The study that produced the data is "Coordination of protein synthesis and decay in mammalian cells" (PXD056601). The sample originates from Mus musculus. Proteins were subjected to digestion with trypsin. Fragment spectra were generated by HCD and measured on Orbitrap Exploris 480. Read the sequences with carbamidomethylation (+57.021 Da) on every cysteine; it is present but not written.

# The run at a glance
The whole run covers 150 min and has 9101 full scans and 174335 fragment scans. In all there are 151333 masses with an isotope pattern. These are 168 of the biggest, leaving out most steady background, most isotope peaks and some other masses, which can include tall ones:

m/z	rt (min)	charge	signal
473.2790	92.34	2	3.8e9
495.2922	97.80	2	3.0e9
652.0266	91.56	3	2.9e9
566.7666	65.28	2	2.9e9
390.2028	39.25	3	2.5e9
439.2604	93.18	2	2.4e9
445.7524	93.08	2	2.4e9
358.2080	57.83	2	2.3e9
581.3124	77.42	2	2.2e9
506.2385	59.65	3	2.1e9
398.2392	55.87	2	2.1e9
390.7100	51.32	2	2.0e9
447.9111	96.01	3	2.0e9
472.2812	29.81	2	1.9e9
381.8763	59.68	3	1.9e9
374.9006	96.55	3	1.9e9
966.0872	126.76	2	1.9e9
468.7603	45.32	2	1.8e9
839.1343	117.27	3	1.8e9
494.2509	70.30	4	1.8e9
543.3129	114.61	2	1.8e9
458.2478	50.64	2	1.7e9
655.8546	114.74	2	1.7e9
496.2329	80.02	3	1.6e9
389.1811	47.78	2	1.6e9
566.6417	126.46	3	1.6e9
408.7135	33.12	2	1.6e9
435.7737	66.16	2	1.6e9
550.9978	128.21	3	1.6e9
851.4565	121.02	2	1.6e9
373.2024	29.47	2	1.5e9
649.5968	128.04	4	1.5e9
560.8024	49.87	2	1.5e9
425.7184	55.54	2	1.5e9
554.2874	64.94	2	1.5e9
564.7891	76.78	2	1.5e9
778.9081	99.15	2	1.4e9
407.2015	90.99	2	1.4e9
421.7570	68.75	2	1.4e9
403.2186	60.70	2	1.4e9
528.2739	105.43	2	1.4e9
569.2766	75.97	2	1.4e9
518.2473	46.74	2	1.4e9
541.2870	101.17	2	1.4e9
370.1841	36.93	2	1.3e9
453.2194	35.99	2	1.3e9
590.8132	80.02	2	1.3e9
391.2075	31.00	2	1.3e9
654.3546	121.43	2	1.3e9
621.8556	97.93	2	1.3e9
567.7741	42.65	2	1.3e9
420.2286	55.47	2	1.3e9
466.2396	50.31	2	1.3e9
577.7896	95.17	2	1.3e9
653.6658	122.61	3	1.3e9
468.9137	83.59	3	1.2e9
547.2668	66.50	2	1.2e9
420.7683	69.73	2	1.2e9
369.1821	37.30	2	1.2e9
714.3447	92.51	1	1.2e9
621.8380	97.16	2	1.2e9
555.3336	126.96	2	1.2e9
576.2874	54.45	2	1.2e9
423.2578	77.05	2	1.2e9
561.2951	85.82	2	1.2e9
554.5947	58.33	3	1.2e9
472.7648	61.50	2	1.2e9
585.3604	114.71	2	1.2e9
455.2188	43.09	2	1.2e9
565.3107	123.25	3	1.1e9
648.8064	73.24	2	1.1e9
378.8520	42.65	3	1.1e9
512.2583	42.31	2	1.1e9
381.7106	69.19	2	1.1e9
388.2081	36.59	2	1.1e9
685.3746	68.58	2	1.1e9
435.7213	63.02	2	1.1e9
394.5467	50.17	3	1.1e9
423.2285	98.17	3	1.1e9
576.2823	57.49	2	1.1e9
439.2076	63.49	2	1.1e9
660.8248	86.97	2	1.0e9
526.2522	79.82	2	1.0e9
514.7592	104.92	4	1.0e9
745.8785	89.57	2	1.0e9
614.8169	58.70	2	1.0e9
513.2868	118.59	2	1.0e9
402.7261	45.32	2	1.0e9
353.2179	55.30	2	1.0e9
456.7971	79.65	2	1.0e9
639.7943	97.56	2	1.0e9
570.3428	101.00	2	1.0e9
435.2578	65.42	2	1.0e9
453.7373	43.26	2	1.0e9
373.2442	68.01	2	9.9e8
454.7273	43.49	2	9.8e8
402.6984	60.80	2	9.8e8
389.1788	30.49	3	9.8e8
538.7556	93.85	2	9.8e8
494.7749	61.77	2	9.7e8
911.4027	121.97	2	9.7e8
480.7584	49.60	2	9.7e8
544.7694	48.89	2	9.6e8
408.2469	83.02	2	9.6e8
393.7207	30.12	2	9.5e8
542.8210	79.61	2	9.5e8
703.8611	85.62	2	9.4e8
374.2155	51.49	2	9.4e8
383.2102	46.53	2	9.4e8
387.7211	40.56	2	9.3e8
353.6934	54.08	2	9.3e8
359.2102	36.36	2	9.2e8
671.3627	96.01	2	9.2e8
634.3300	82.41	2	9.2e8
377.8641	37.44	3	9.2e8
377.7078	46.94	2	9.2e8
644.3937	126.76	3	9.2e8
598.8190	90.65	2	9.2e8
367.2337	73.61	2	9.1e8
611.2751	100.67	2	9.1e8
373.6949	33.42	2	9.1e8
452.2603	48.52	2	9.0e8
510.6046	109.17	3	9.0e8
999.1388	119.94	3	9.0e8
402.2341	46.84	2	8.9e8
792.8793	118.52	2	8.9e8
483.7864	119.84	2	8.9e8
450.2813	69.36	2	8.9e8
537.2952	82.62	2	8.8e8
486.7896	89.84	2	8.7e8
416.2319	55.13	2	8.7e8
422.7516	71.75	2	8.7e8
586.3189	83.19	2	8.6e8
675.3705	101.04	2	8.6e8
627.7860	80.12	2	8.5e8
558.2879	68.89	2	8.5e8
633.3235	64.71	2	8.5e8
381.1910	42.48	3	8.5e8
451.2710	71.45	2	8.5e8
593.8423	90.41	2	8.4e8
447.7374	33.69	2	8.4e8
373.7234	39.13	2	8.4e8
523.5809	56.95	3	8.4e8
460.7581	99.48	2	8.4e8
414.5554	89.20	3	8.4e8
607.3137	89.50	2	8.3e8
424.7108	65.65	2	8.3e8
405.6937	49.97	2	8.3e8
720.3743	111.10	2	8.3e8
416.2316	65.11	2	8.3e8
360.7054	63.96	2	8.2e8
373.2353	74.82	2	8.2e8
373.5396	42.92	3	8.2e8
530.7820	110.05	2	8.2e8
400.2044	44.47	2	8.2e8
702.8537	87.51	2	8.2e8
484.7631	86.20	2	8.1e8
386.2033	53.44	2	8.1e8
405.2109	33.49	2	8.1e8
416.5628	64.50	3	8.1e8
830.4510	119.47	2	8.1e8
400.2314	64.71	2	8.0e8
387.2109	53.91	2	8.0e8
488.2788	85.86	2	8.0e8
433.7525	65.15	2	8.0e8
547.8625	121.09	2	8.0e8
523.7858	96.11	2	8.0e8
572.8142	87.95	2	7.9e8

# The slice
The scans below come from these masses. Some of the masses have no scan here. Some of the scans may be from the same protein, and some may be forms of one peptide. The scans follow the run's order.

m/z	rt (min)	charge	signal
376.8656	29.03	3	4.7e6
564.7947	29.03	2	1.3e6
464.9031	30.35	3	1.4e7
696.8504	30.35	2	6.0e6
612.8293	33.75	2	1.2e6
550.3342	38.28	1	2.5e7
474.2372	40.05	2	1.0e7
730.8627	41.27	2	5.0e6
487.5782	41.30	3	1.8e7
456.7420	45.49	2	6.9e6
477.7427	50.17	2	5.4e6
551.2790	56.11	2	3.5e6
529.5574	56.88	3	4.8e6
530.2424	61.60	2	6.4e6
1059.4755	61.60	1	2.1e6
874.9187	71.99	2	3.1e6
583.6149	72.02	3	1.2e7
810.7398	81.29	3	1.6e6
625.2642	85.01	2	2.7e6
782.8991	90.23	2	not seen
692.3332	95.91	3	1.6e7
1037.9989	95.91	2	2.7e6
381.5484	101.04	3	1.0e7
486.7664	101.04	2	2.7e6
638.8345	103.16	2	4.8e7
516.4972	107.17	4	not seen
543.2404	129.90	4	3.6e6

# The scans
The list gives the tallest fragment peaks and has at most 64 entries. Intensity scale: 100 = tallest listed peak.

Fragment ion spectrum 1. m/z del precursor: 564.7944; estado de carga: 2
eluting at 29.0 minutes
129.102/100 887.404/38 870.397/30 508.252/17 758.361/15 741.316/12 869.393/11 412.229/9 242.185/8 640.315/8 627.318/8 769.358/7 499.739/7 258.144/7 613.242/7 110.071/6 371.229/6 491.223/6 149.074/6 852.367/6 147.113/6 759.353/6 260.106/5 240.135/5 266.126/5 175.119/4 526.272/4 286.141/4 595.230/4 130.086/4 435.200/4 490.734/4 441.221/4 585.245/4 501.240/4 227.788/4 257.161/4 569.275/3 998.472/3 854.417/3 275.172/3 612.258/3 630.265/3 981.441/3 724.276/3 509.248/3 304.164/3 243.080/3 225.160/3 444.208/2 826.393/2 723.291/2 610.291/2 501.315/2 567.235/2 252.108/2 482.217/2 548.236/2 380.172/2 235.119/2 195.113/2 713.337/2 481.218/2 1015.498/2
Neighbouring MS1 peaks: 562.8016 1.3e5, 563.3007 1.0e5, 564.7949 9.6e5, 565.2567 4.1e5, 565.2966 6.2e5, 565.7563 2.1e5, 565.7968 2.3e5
Best match: LKEMTNHQK (prob. 99%)
Peak identities: 129.102 y1-H2O | 887.404 y7 | 508.252 y8(2+) | 758.361 y6 | 869.393 y7-H2O | 412.229 y3 | 242.185 b2 | 627.318 y5 | 499.739 y8-NH3(2+) | 258.144 y2-NH3 | 110.071 imm. H | 371.229 b3 | 147.113 y1 | 526.272 y4 | 130.086 y1-NH3 | 435.200 y7-H2O(2+) | 257.161 y2-H2O | 998.472 y8-NH3 | 854.417 b7 | 275.172 y2 | 509.248 y4-NH3 | 225.160 b2-NH3 | 444.208 y7(2+) | 610.291 y5-NH3 | 481.218 internal TNHQ | 1015.498 y8
Probable co-eluting peptide: MQTEAQHER [z=2] - 175.119 y1 | 260.106 b2 | 304.164 y2 | 441.221 y3 | 569.275 y4 | 640.315 y5 | 769.358 y6

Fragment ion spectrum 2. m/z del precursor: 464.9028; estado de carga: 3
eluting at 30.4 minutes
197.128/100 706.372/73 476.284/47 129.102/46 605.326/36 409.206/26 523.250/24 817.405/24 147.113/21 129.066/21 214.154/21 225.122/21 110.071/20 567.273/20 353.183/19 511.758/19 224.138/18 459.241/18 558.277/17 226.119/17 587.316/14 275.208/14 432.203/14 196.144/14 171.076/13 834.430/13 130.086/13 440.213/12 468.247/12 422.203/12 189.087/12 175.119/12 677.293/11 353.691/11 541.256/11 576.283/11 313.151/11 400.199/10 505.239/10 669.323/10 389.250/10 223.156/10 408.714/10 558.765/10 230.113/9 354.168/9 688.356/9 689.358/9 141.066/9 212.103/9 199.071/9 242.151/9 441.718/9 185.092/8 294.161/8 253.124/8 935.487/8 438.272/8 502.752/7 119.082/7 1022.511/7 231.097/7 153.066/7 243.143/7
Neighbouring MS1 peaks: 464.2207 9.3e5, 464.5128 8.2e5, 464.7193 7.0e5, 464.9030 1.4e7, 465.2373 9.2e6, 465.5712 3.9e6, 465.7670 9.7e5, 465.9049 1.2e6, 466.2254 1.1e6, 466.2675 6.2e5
Best match: QLESTQTESNKK (prob. 99%)
Peak identities: 706.372 y6 | 476.284 y4 | 129.102 y1-H2O | 605.326 y5 | 409.206 y7-NH3(2+) | 817.405 y7-NH3 | 147.113 y1 | 214.154 a2 | 225.122 b2-NH3 | 567.273 y10-H2O(2+) | 353.183 b3-H2O | 511.758 y9(2+) | 224.138 b2-H2O | 459.241 y8-H2O(2+) | 587.316 y5-H2O | 275.208 y2 | 171.076 internal ST-H2O | 834.430 y7 | 130.086 y1-NH3 | 440.213 b4-H2O | 468.247 y8(2+) | 189.087 internal ST | 353.691 y6(2+) | 541.256 b5-H2O | 576.283 y10(2+) | 669.323 b6-H2O | 389.250 y3 | 408.714 y7-H2O(2+) | 230.113 internal TQ | 354.168 b3-NH3 | 688.356 y6-H2O | 212.103 internal TQ-H2O | 242.151 b2 | 294.161 y5-H2O(2+) | 935.487 y8 | 502.752 y9-H2O(2+) | 1022.511 y9 | 231.097 internal TE | 243.143 internal NK

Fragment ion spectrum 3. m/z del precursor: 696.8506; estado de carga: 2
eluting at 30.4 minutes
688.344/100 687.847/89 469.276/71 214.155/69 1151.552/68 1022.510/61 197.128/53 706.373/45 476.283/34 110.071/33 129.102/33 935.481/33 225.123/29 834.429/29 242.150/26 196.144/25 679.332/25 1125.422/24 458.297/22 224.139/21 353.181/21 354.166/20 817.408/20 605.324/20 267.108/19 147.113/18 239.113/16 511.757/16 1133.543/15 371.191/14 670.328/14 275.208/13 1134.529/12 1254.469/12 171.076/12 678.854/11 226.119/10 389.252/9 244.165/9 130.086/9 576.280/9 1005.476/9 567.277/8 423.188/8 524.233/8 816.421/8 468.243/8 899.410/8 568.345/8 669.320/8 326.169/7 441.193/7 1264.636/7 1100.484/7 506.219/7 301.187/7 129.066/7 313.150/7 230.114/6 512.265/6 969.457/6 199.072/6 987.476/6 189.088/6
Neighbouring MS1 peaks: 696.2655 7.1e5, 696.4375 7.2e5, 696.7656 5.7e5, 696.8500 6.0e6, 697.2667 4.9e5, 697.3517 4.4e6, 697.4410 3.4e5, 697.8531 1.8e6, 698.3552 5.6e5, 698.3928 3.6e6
Same neutral mass as scan 2, in a different charge state and at about the same time. Shared peaks include that scan's y5, y6, y7, y8, y8(2+), y9, y9(2+) and y10(2+).
Best match: QLESTQTESNKK (prob. 99%)
Peak identities: 688.344 precursor-NH3(2+) | 687.847 precursor-H2O(2+) | 214.155 a2 | 1151.552 y10 | 1022.510 y9 | 706.373 y6 | 476.283 y4 | 129.102 y1-H2O | 935.481 y8 | 225.123 b2-NH3 | 834.429 y7 | 242.150 b2 | 224.139 b2-H2O | 353.181 b3-H2O | 354.166 b3-NH3 | 817.408 y7-NH3 | 605.324 y5 | 147.113 y1 | 511.757 y9(2+) | 1133.543 y10-H2O | 371.191 b3 | 275.208 y2 | 1134.529 y10-NH3 | 171.076 internal ST-H2O | 389.252 y3 | 130.086 y1-NH3 | 576.280 y10(2+) | 1005.476 y9-NH3 | 567.277 y10-H2O(2+) | 816.421 y7-H2O | 468.243 y8(2+) | 899.410 b8-H2O | 669.320 b6-H2O | 441.193 b4-NH3 | 1264.636 y11 | 1100.484 b10-H2O | 230.114 internal TQ | 189.088 internal ST

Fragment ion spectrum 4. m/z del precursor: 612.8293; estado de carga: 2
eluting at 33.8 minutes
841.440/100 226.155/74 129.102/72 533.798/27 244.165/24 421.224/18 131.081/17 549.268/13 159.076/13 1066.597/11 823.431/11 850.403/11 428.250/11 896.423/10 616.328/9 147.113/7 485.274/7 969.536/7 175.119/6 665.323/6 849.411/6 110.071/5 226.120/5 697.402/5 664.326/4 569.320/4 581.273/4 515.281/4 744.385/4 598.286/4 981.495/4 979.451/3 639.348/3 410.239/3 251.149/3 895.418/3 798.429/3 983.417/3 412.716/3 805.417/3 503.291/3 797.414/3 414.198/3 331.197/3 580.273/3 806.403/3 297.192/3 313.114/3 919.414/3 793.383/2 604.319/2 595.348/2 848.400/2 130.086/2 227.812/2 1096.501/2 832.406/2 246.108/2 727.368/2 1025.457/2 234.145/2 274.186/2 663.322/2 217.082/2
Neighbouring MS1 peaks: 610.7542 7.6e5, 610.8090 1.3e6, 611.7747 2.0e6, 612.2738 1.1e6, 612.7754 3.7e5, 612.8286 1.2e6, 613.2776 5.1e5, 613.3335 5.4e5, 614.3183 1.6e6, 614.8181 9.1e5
Best match: not identified

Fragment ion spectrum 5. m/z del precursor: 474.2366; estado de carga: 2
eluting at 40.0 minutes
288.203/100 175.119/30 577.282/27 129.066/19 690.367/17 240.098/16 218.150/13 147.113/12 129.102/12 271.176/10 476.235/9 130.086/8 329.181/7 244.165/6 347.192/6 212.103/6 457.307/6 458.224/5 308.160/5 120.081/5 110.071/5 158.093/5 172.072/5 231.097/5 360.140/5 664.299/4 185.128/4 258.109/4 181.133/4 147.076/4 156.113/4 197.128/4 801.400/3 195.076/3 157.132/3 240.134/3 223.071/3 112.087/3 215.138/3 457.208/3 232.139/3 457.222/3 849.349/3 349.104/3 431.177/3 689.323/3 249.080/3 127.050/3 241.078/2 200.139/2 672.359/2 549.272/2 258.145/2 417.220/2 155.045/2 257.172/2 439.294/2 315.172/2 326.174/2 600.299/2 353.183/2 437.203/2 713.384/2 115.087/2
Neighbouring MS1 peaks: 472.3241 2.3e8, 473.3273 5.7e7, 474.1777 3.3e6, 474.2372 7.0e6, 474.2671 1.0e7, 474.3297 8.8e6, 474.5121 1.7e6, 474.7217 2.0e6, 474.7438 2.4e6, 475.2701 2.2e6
Best match: EQLTEEAK (prob. 99%)
Peak identities: 577.282 y5 | 690.367 y6 | 240.098 b2-H2O | 218.150 y2 | 147.113 y1 | 129.102 y1-H2O | 476.235 y4 | 130.086 y1-NH3 | 329.181 y3-H2O | 347.192 y3 | 458.224 y4-H2O | 360.140 internal TEE | 258.109 b2 | 801.400 y7-NH3 | 431.177 internal TEEA | 200.139 y2-H2O | 672.359 y6-H2O | 353.183 b3-H2O

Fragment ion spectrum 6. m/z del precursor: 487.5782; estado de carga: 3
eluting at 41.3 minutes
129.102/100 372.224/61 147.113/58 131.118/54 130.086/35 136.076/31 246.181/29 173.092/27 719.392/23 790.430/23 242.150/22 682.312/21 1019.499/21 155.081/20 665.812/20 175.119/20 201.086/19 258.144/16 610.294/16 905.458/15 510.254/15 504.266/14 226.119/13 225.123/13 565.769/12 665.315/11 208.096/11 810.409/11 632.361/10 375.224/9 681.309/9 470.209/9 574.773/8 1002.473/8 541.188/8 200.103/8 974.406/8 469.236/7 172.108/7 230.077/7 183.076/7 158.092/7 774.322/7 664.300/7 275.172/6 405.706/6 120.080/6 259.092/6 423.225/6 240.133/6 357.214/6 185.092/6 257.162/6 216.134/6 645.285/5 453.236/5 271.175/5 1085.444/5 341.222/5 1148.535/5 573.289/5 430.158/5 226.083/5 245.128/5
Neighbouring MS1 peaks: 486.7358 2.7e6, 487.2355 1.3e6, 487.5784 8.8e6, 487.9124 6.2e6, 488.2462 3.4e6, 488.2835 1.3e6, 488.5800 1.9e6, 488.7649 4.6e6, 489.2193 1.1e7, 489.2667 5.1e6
Best match: LQAENDASKEEVK (prob. 99%)
Peak identities: 129.102 y1-H2O | 147.113 y1 | 130.086 y1-NH3 | 246.181 y2 | 719.392 y6 | 790.430 y7 | 242.150 b2 | 1019.499 y9 | 665.812 y12-NH3(2+) | 610.294 y11(2+) | 905.458 y8 | 510.254 y9(2+) | 504.266 y4 | 225.123 b2-NH3 | 565.769 y10-H2O(2+) | 665.315 y12-H2O(2+) | 632.361 y5 | 375.224 y3 | 574.773 y10(2+) | 1002.473 y9-NH3 | 357.214 y3-H2O | 453.236 y8(2+) | 1148.535 y10 | 430.158 internal AEND

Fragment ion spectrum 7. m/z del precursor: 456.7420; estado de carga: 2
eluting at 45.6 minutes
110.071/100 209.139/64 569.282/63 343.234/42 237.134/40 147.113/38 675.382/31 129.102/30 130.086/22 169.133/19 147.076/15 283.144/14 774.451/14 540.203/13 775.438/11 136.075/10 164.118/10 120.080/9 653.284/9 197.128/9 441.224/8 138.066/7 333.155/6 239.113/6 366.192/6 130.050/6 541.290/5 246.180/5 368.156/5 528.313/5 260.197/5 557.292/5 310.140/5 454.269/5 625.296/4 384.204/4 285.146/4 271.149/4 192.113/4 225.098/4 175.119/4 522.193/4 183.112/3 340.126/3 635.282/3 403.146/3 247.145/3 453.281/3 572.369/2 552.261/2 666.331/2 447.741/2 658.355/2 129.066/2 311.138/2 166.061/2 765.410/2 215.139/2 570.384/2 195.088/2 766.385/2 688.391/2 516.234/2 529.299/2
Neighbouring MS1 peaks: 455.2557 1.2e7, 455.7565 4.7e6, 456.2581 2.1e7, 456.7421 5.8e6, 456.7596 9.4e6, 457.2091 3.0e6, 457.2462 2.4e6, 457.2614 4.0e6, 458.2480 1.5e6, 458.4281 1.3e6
Best match: HSDAELLK (prob. 99%)
Peak identities: 110.071 imm. H | 147.113 y1 | 129.102 y1-H2O | 130.086 y1-NH3 | 540.203 b5 | 653.284 b6 | 260.197 y2 | 625.296 a6 | 225.098 b2 | 522.193 b5-H2O | 340.126 b3 | 635.282 b6-H2O | 403.146 internal SDAE | 447.741 precursor-H2O(2+) | 766.385 b7 | 688.391 y6
Probable co-eluting peptide: HVFGQPVK [z=2] - 237.134 b2 | 246.180 y2 | 343.234 y3 | 384.204 b3 | 441.224 b4 | 528.313 y5 | 569.282 b5 | 675.382 y6 | 765.410 b7 | 774.451 y7

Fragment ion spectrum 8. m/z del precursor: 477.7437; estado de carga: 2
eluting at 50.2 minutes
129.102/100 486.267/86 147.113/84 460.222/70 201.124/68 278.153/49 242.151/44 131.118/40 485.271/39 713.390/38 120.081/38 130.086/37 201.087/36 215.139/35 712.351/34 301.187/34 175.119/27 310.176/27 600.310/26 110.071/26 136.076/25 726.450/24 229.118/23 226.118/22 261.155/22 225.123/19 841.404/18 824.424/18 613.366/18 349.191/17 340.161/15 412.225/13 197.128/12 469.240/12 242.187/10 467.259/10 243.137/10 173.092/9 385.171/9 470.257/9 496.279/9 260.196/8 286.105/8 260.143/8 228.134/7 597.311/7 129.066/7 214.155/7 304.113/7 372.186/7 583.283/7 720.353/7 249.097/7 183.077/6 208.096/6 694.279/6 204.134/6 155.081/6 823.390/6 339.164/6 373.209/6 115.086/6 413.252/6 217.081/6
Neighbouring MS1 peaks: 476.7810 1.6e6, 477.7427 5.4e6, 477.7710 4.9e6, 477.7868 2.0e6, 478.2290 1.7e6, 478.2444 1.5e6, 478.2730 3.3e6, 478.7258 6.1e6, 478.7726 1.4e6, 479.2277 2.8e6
Best match: LESESVYK (prob. 99%)
Peak identities: 129.102 y1-H2O | 147.113 y1 | 130.086 y1-NH3 | 215.139 a2 | 712.351 y6 | 310.176 y2 | 136.076 imm. Y | 225.123 b2-H2O | 841.404 y7 | 243.137 b2 | 496.279 y4 | 286.105 internal SES-H2O | 304.113 internal SES | 823.390 y7-H2O

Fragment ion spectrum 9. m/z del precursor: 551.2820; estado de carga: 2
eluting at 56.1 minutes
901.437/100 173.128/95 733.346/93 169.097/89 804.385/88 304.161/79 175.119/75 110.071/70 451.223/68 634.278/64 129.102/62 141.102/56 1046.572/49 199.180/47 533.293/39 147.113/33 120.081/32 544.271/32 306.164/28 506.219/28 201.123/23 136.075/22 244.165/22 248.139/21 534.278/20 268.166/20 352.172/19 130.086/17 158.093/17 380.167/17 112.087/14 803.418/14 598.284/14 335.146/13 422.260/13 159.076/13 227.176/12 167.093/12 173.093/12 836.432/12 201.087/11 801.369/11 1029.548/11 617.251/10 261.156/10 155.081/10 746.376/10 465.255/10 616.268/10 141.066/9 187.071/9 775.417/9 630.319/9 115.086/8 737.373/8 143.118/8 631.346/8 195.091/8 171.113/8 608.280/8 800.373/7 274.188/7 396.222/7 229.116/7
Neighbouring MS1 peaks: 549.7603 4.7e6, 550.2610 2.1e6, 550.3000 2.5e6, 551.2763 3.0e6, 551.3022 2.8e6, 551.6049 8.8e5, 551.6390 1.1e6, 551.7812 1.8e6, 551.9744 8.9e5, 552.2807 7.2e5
Best match: SLPAVQSDER (prob. 99%)
Peak identities: 901.437 y8 | 173.128 a2 | 733.346 y6 | 169.097 internal PA | 804.385 y7 | 304.161 y2 | 175.119 y1 | 451.223 y8(2+) | 634.278 y5 | 141.102 internal PA-CO | 506.219 y4 | 201.123 b2 | 268.166 internal PAV | 158.093 y1-NH3 | 112.087 imm. R-NH3 | 598.284 internal PAVQSD | 617.251 y5-NH3 | 616.268 y5-H2O | 143.118 internal AV-CO | 171.113 internal AV | 396.222 internal PAVQ

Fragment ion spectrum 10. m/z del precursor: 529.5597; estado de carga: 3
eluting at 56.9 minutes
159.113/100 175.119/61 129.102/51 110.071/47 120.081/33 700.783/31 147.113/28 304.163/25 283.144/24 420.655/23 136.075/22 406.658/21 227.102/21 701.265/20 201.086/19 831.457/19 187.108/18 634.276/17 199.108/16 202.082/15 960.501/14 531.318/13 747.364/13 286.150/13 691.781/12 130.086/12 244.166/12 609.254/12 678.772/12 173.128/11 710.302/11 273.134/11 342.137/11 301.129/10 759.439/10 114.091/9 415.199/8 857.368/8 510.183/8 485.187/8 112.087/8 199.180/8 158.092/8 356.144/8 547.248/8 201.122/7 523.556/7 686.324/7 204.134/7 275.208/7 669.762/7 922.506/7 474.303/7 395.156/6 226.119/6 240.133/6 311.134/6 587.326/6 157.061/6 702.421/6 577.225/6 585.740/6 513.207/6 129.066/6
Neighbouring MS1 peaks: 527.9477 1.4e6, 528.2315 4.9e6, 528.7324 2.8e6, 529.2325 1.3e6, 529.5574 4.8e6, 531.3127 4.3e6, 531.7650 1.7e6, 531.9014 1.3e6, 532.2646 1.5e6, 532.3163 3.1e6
Best match: SVTEQGAELSNEER with a potassium ion in place of a proton (+37.956 Da) (unlocalised) (prob. 90%)
Peak identities: 159.113 a2 | 175.119 y1 | 700.783 y12(2+) | 304.163 y2 | 187.108 b2 | 634.276 y5 | 747.364 y6 | 286.150 y2-H2O | 691.781 y12-H2O(2+) | 415.199 y3-H2O | 112.087 imm. R-NH3 | 158.092 y1-NH3 | 547.248 y4 | 523.556 precursor-H2O(3+) | 577.225 y10-NH3(2+) | 585.740 y10(2+) | 513.207 y9-NH3(2+)

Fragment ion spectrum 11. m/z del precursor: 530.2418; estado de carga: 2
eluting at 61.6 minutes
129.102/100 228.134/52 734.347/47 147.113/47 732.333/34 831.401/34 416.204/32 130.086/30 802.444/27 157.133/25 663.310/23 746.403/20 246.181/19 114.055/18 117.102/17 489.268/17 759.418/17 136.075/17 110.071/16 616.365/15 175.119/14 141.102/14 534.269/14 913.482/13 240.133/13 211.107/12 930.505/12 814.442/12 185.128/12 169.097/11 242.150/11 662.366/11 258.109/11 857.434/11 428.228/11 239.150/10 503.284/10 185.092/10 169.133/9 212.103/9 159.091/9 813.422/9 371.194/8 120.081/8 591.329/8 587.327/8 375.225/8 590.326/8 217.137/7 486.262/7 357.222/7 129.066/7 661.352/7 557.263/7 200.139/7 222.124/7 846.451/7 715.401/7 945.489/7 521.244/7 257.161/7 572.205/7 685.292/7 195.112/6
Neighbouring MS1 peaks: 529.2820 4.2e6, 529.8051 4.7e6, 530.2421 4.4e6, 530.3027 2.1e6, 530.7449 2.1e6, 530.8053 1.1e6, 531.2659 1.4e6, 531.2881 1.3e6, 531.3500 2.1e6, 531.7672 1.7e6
Best match: [Acetyl]-ADPAECNIK (prob. 99%)
Peak identities: 129.102 y1-H2O | 734.347 y6 | 147.113 y1 | 831.401 y7 | 416.204 y7(2+) | 130.086 y1-NH3 | 663.310 y5 | 114.055 b1 | 534.269 y4 | 685.292 internal PAECNI
Probable co-eluting peptide: KQWLQEVK [z=2] - 246.181 y2 | 257.161 b2 | 375.225 y3 | 503.284 y4 | 616.365 y5 | 802.444 y6 | 813.422 b6 | 930.505 y7

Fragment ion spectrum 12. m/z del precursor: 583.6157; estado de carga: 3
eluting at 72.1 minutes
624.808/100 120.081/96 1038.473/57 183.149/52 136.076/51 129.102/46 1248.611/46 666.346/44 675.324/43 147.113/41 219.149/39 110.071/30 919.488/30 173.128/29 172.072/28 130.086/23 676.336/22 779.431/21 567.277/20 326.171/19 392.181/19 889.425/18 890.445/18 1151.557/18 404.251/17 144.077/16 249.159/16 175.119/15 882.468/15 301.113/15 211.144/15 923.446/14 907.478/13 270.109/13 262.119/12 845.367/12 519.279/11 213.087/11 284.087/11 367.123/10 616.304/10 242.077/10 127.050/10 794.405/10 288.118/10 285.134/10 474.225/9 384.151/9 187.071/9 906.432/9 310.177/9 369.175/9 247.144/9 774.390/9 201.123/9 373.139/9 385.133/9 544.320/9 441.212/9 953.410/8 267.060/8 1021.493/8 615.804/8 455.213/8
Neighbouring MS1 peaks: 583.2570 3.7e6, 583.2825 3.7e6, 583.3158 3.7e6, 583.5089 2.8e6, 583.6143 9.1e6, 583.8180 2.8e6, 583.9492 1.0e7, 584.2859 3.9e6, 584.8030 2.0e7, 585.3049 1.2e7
Best match: NGETVPIDEQFDKEK (prob. 99%)
Peak identities: 624.808 y10(2+) | 120.081 imm. F | 1038.473 y8 | 183.149 internal PI-CO | 129.102 y1-H2O | 1248.611 y10 | 666.346 y5 | 147.113 y1 | 173.128 internal TV-CO | 172.072 b2 | 130.086 y1-NH3 | 567.277 y9-H2O(2+) | 326.171 internal PID | 1151.557 y9 | 404.251 y3 | 144.077 a2 | 301.113 b3 | 211.144 internal PI | 923.446 y7 | 270.109 internal GET-H2O | 519.279 y4 | 284.087 b3-NH3 | 616.304 y10-H2O(2+)+i | 794.405 y6 | 288.118 internal GET | 384.151 b4-H2O | 187.071 internal GE | 201.123 internal TV | 385.133 b4-NH3 | 615.804 y10-H2O(2+) | 455.213 internal PIDE
Probable co-eluting peptide: LYDVPANSMR [z=2] - 175.119 y1 | 392.181 b3 | 675.324 y6 | 774.390 y7 | 889.425 y8

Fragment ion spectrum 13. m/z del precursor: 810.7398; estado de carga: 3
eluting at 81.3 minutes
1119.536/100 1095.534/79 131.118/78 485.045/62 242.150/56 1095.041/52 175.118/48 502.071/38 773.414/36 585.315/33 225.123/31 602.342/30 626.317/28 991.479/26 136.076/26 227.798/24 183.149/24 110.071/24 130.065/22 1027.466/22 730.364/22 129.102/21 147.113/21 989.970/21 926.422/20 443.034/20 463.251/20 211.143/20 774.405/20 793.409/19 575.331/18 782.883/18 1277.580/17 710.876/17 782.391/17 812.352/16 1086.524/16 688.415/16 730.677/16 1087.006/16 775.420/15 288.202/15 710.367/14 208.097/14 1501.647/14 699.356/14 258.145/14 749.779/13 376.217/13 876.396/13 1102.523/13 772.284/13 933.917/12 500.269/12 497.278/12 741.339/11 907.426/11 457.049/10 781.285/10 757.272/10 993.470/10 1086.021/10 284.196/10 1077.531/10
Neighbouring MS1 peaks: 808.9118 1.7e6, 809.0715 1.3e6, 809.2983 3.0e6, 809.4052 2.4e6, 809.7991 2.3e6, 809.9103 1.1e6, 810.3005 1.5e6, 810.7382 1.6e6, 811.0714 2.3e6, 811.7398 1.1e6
Best match: LQPLLNHLSHSYTGQDYSTQK (prob. 99%)
Peak identities: 1095.534 y19(2+)+i | 242.150 b2 | 1095.041 y19(2+) | 225.123 b2-NH3 | 626.317 y5 | 136.076 imm. Y | 110.071 imm. H | 1027.466 y9 | 129.102 y1-H2O | 147.113 y1 | 989.970 y17(2+) | 926.422 y8 | 463.251 y4 | 575.331 internal PLLNH | 1277.580 y11 | 1086.524 y19-NH3(2+) | 688.415 internal PLLNHL | 1501.647 y13 | 258.145 y2-NH3 | 376.217 y3 | 876.396 y15(2+) | 741.339 y6 | 1086.021 y19-H2O(2+)

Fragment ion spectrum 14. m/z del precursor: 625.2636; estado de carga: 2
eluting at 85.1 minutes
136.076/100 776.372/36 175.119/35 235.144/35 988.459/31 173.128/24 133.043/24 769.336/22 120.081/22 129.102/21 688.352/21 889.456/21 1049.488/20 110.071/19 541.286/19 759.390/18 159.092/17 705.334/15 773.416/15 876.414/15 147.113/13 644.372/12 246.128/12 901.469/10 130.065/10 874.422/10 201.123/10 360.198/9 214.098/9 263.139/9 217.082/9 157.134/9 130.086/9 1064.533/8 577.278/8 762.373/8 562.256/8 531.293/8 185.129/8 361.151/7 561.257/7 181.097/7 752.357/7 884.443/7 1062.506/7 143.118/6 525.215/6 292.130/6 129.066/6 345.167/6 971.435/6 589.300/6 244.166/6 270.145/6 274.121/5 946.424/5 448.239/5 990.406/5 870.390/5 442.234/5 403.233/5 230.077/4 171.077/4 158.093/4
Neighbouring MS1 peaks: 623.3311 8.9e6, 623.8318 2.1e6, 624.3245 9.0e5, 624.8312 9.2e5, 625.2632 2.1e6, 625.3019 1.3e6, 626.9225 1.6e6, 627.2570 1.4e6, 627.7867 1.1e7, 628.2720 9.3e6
Best match: TDYTPFSCMK (prob. 99%)
Peak identities: 136.076 imm. Y | 133.043 imm. C(cam) | 769.336 y6 | 120.081 imm. F | 129.102 y1-H2O | 147.113 y1 | 217.082 b2 | 130.086 y1-NH3 | 525.215 y4 | 870.390 y7
Probable co-eluting peptide: LAYQELQIDR [z=2] - 175.119 y1 | 185.129 b2 | 403.233 y3 | 644.372 y5 | 773.416 y6 | 901.469 y7 | 1064.533 y8

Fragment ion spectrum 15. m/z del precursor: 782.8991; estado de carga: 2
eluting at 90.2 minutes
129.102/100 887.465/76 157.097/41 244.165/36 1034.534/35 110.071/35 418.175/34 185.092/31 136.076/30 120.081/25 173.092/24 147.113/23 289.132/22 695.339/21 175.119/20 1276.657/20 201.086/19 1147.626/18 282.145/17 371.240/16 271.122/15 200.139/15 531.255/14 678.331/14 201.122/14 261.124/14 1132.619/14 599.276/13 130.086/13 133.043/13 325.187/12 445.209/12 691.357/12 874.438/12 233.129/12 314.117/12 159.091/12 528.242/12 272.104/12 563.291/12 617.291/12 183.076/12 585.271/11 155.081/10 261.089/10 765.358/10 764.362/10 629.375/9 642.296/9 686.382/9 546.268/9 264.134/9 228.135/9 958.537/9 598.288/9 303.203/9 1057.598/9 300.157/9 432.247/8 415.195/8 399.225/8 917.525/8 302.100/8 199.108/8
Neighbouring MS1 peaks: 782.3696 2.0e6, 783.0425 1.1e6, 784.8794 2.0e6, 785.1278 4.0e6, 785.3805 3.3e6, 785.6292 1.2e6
Best match: CKELFPVQMEGVK (prob. 99%)
Peak identities: 129.102 y1-H2O | 887.465 y8 | 1034.534 y9 | 418.175 b3 | 120.081 imm. F | 147.113 y1 | 289.132 b2 | 1276.657 y11 | 1147.626 y10 | 271.122 b2-H2O | 531.255 b4 | 678.331 b5 | 130.086 y1-NH3 | 133.043 a1 | 325.187 internal PVQ | 691.357 y6 | 874.438 b7 | 272.104 b2-NH3 | 563.291 y5 | 585.271 internal PVQME | 642.296 internal PVQMEG | 546.268 y5-NH3 | 303.203 y3 | 432.247 y4

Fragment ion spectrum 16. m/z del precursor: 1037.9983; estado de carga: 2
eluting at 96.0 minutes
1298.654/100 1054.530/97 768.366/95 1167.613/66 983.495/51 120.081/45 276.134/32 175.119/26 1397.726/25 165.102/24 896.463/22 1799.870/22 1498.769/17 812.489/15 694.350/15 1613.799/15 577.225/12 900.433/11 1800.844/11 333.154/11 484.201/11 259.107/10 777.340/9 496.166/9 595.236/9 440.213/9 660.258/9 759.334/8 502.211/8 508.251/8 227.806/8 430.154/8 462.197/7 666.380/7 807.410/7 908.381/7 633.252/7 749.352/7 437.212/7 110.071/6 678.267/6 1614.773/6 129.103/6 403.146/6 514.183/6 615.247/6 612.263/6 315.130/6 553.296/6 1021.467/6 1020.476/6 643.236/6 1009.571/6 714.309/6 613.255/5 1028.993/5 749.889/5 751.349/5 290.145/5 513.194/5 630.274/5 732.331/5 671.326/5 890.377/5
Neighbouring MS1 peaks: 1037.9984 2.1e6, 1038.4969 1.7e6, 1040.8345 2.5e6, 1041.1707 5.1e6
Best match: FQGEDTVMIASKPYAFDR (prob. 99%)
Peak identities: 1298.654 y11 | 1054.530 y9 | 768.366 y6 | 1167.613 y10 | 983.495 y8 | 120.081 imm. F | 276.134 b2 | 175.119 y1 | 1397.726 y12 | 896.463 y7 | 1799.870 y16 | 1498.769 y13 | 1613.799 y14 | 577.225 b5 | 900.433 y16(2+) | 333.154 b3 | 259.107 b2-NH3 | 777.340 b7 | 660.258 b6-H2O | 759.334 b7-H2O | 508.251 y4 | 430.154 internal QGED | 462.197 b4 | 807.410 y14(2+) | 908.381 b8 | 437.212 y3 | 678.267 b6 | 403.146 internal GEDT | 315.130 internal QGE | 1021.467 b9 | 1028.993 precursor-H2O(2+) | 749.889 y13(2+) | 290.145 y2 | 890.377 b8-H2O

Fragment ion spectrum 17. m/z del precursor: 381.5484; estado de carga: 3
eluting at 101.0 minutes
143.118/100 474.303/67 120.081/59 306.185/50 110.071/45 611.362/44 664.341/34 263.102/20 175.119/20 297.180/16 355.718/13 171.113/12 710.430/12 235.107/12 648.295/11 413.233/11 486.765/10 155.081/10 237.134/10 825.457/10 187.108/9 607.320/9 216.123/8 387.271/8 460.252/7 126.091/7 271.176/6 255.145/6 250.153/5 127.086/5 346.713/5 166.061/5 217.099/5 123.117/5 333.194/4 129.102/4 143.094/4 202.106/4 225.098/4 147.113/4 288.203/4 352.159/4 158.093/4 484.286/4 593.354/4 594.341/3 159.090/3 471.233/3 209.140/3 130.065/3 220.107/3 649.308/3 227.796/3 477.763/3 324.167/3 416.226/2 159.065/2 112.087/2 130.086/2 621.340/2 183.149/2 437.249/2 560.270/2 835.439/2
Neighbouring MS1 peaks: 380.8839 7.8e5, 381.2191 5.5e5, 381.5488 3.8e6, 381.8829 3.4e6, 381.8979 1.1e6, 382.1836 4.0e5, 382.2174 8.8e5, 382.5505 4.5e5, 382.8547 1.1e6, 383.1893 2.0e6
Best match: GLFDVHSVLR (prob. 99%)
Peak identities: 143.118 a2 | 474.303 y4 | 120.081 imm. F | 306.185 y5(2+) | 110.071 imm. H | 611.362 y5 | 263.102 internal FD | 175.119 y1 | 297.180 y5-H2O(2+) | 355.718 y6(2+) | 171.113 b2 | 710.430 y6 | 235.107 internal FD-CO | 413.233 y7(2+) | 486.765 y8(2+) | 237.134 internal VH | 825.457 y7 | 187.108 internal SV | 387.271 y3 | 271.176 y2-NH3 | 346.713 y6-H2O(2+) | 225.098 internal HS | 288.203 y2 | 352.159 internal DVH | 158.093 y1-NH3 | 593.354 y5-H2O | 594.341 y5-NH3 | 209.140 internal VH-CO | 477.763 y8-H2O(2+) | 324.167 internal VHS | 112.087 imm. R-NH3 | 437.249 internal HSVL

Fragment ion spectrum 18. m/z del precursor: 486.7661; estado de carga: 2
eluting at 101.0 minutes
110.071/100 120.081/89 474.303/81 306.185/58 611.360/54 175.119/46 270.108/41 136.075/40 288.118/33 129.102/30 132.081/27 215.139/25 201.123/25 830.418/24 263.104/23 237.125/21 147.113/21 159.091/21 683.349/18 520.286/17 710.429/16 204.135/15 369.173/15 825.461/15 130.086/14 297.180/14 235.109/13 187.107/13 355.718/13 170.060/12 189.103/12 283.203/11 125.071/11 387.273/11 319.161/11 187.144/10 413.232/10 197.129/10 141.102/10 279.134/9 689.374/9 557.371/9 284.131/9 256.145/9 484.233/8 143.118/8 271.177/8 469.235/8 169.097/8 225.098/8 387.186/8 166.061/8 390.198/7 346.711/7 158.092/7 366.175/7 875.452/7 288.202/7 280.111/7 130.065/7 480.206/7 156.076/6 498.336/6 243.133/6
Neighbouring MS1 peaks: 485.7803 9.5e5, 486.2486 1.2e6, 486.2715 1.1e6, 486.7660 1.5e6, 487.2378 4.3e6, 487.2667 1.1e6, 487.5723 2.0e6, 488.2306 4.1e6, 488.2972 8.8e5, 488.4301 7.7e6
Relative to scan 17, the neutral mass is about 170.11 Da lighter. The two peak together, so the shorter may have broken off the longer in the ion source. Shared peaks include that scan's y3, y4, y5, y5(2+), y6, y6(2+), y7 and y7(2+).
Best match: FDVHSVLR (prob. 99%)
Peak identities: 110.071 imm. H | 120.081 imm. F | 474.303 y4 | 306.185 y5(2+) | 611.360 y5 | 175.119 y1 | 263.104 b2 | 710.429 y6 | 825.461 y7 | 297.180 y5-H2O(2+) | 235.109 a2 | 187.107 internal SV | 355.718 y6(2+) | 387.273 y3 | 413.232 y7(2+) | 271.177 y2-NH3 | 169.097 internal SV-H2O | 225.098 internal HS | 346.711 y6-H2O(2+) | 158.092 y1-NH3 | 288.202 y2

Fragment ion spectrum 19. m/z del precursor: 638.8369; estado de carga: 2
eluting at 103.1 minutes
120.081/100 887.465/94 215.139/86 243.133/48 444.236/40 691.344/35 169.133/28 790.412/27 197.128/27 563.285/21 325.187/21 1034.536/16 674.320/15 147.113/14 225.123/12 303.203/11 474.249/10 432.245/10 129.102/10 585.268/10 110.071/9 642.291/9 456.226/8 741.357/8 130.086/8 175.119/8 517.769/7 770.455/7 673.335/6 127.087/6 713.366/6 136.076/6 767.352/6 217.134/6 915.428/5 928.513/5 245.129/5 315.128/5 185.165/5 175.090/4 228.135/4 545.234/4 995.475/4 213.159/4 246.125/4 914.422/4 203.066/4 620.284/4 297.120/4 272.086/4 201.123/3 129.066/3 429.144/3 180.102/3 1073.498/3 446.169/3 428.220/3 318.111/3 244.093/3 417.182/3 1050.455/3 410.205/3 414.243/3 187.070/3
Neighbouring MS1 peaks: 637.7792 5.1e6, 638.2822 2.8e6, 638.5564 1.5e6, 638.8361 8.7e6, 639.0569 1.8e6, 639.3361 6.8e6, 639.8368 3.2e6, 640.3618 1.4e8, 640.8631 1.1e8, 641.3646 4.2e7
Compared with scan 15, this peptide measures about 288.12 Da lighter. Recurring here: that scan's y1, y3, y4, y5, y6, y8 and y9. Shifted by that mass: scan 15's b4 to 243.133 (b2 here).
Best match: ELFPVQMEGVK (prob. 99%)
Peak identities: 120.081 imm. F | 887.465 y8 | 215.139 a2 | 243.133 b2 | 444.236 y8(2+) | 691.344 y6 | 169.133 internal PV-CO | 790.412 y7 | 197.128 internal PV | 563.285 y5 | 325.187 internal PVQ | 1034.536 y9 | 674.320 y6-NH3 | 147.113 y1 | 225.123 b2-H2O | 303.203 y3 | 432.245 y4 | 129.102 y1-H2O | 585.268 internal PVQME | 642.291 internal PVQMEG | 456.226 internal PVQM | 130.086 y1-NH3 | 517.769 y9(2+) | 673.335 y6-H2O | 217.134 internal FP-CO | 245.129 internal FP | 228.135 internal VQ | 446.169 internal QMEG | 318.111 internal MEG | 417.182 internal MEGV | 187.070 internal EG

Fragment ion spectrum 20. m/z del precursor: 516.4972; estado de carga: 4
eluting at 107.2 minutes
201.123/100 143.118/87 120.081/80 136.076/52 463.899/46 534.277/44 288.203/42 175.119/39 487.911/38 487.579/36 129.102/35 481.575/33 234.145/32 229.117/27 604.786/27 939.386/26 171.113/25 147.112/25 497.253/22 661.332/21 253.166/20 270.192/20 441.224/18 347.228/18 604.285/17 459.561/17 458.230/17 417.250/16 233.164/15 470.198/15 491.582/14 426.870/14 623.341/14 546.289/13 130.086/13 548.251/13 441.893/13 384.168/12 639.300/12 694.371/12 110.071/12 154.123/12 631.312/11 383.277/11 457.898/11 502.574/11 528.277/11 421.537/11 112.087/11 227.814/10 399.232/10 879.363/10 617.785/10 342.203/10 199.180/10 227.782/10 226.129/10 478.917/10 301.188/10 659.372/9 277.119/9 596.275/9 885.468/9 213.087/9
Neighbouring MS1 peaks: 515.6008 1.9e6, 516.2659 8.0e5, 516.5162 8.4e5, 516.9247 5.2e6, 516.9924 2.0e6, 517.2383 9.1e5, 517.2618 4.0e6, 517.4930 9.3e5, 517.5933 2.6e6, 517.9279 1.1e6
Best match: GIVDQSQQAYQEAFEISK with a sodium ion in place of a proton (+21.982 Da); the site is not settled (prob. 40%) / something else (prob. 60%)
Peak identities: 143.118 a2 | 120.081 imm. F | 136.076 imm. Y | 129.102 y1-H2O | 234.145 y2 | 171.113 b2 | 147.112 y1 | 347.228 y3 | 604.285 y10(2+) | 623.341 y5 | 130.086 y1-NH3 | 694.371 y6

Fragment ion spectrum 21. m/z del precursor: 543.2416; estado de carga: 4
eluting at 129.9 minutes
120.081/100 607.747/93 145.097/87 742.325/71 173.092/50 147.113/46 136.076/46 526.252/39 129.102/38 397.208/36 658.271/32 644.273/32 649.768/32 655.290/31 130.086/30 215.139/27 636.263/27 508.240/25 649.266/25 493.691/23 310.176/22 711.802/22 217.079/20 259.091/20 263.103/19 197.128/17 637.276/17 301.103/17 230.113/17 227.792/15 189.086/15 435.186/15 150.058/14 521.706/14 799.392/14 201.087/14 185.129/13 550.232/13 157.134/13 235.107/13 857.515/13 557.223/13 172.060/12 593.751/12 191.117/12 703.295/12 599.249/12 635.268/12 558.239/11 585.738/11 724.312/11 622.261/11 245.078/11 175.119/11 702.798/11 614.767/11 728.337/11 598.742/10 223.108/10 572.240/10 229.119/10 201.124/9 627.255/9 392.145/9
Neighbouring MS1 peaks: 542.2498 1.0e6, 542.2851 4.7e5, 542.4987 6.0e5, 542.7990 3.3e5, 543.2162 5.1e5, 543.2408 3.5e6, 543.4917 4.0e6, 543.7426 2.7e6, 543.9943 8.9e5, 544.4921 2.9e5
Best match: TAFDEAIAELDTLSEESYK + a potassium ion in place of a proton (+37.956 Da) (site open) (prob. 90%)
Peak identities: 120.081 imm. F | 145.097 a2 | 742.325 y6 | 173.092 b2 | 147.113 y1 | 136.076 imm. Y | 526.252 y4 | 129.102 y1-H2O | 397.208 y3 | 655.290 y5 | 130.086 y1-NH3 | 215.139 internal TL | 508.240 y4-H2O | 310.176 y2 | 711.802 y12(2+) | 259.091 internal EE | 263.103 internal FD | 197.128 internal TL-H2O | 637.276 y5-H2O | 435.186 b4 | 201.087 internal EA | 185.129 internal AI | 157.134 internal AI-CO | 235.107 internal FD-CO | 703.295 y12-NH3(2+) | 635.268 b6 | 724.312 y6-H2O | 245.078 internal DE | 702.798 y12-H2O(2+) | 229.119 internal LD | 201.124 internal LS | 392.145 internal FDE

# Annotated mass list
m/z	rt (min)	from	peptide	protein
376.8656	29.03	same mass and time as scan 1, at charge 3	LKEMTNHQK	Kif5b
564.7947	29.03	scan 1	LKEMTNHQK	Kif5b
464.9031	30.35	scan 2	QLESTQTESNKK	Kif5b
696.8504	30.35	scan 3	QLESTQTESNKK	Kif5b
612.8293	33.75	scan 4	unknown	-
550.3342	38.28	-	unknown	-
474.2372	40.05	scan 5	EQLTEEAK	Dnajb11
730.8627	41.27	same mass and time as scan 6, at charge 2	LQAENDASKEEVK	Kif5b
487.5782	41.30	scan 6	LQAENDASKEEVK	Kif5b
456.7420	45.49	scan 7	HSDAELLK	Prim2
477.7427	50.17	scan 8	LESESVYK	Prim2
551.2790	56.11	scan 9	SLPAVQSDER	Prim2
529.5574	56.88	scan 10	SVTEQGAELSNEER, carrying a potassium ion in place of a proton (+37.956 Da) at an undetermined site	Ywhaz
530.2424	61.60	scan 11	[Acetyl]-ADPAECNIK	Kif5b
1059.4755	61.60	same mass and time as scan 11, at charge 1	[Acetyl]-ADPAECNIK	Kif5b
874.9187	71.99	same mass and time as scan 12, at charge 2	NGETVPIDEQFDKEK	Kif5b
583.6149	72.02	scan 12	NGETVPIDEQFDKEK	Kif5b
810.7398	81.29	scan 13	LQPLLNHLSHSYTGQDYSTQK	Prim2
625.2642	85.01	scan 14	TDYTPFSCMK	Prim2
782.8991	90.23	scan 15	CKELFPVQMEGVK	Tomm40
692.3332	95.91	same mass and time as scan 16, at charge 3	FQGEDTVMIASKPYAFDR	Kif5b
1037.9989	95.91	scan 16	FQGEDTVMIASKPYAFDR	Kif5b
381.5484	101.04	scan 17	GLFDVHSVLR	Cd276
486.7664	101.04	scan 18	FDVHSVLR	Cd276
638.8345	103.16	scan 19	ELFPVQMEGVK	Tomm40
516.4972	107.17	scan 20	GIVDQSQQAYQEAFEISK plus a sodium ion in place of a proton (+21.982 Da), site not determined (only a guess)	Ywhaz, if the peptide is right
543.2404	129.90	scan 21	TAFDEAIAELDTLSEESYK plus a potassium ion in place of a proton (+37.956 Da), site not determined	Ywhaz

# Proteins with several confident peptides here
- Scans 1, 2, 3, 6, 11, 12 and 16: 6 peptides of Kinesin-1 heavy chain (Kif5b, Q61768). These scans cover residues 2-10, 33-50, 370-384, 477-489, 540-548 and 610-621 of its 963 residues.
- Scans 7, 8, 9, 13 and 14: 5 peptides of DNA primase large subunit (Prim2, P33610). These scans cover residues 178-185, 236-266, 360-369 and 388-395 of its 505 residues.
- Scans 10 and 21: 2 peptides of 14-3-3 protein zeta/delta (Ywhaz, P63101). These scans cover residues 28-41 and 194-212 of its 245 residues. Scan 20 may belong here too.
- Scans 15 and 19: 2 peptides of Mitochondrial import receptor subunit TOM40 homolog (Tomm40, Q9QYA2). These scans cover residues 90-102 of its 361 residues.
- Scans 17 and 18: 2 peptides of CD276 antigen (Cd276, Q8VE98). These scans cover residues 200-209 of its 316 residues.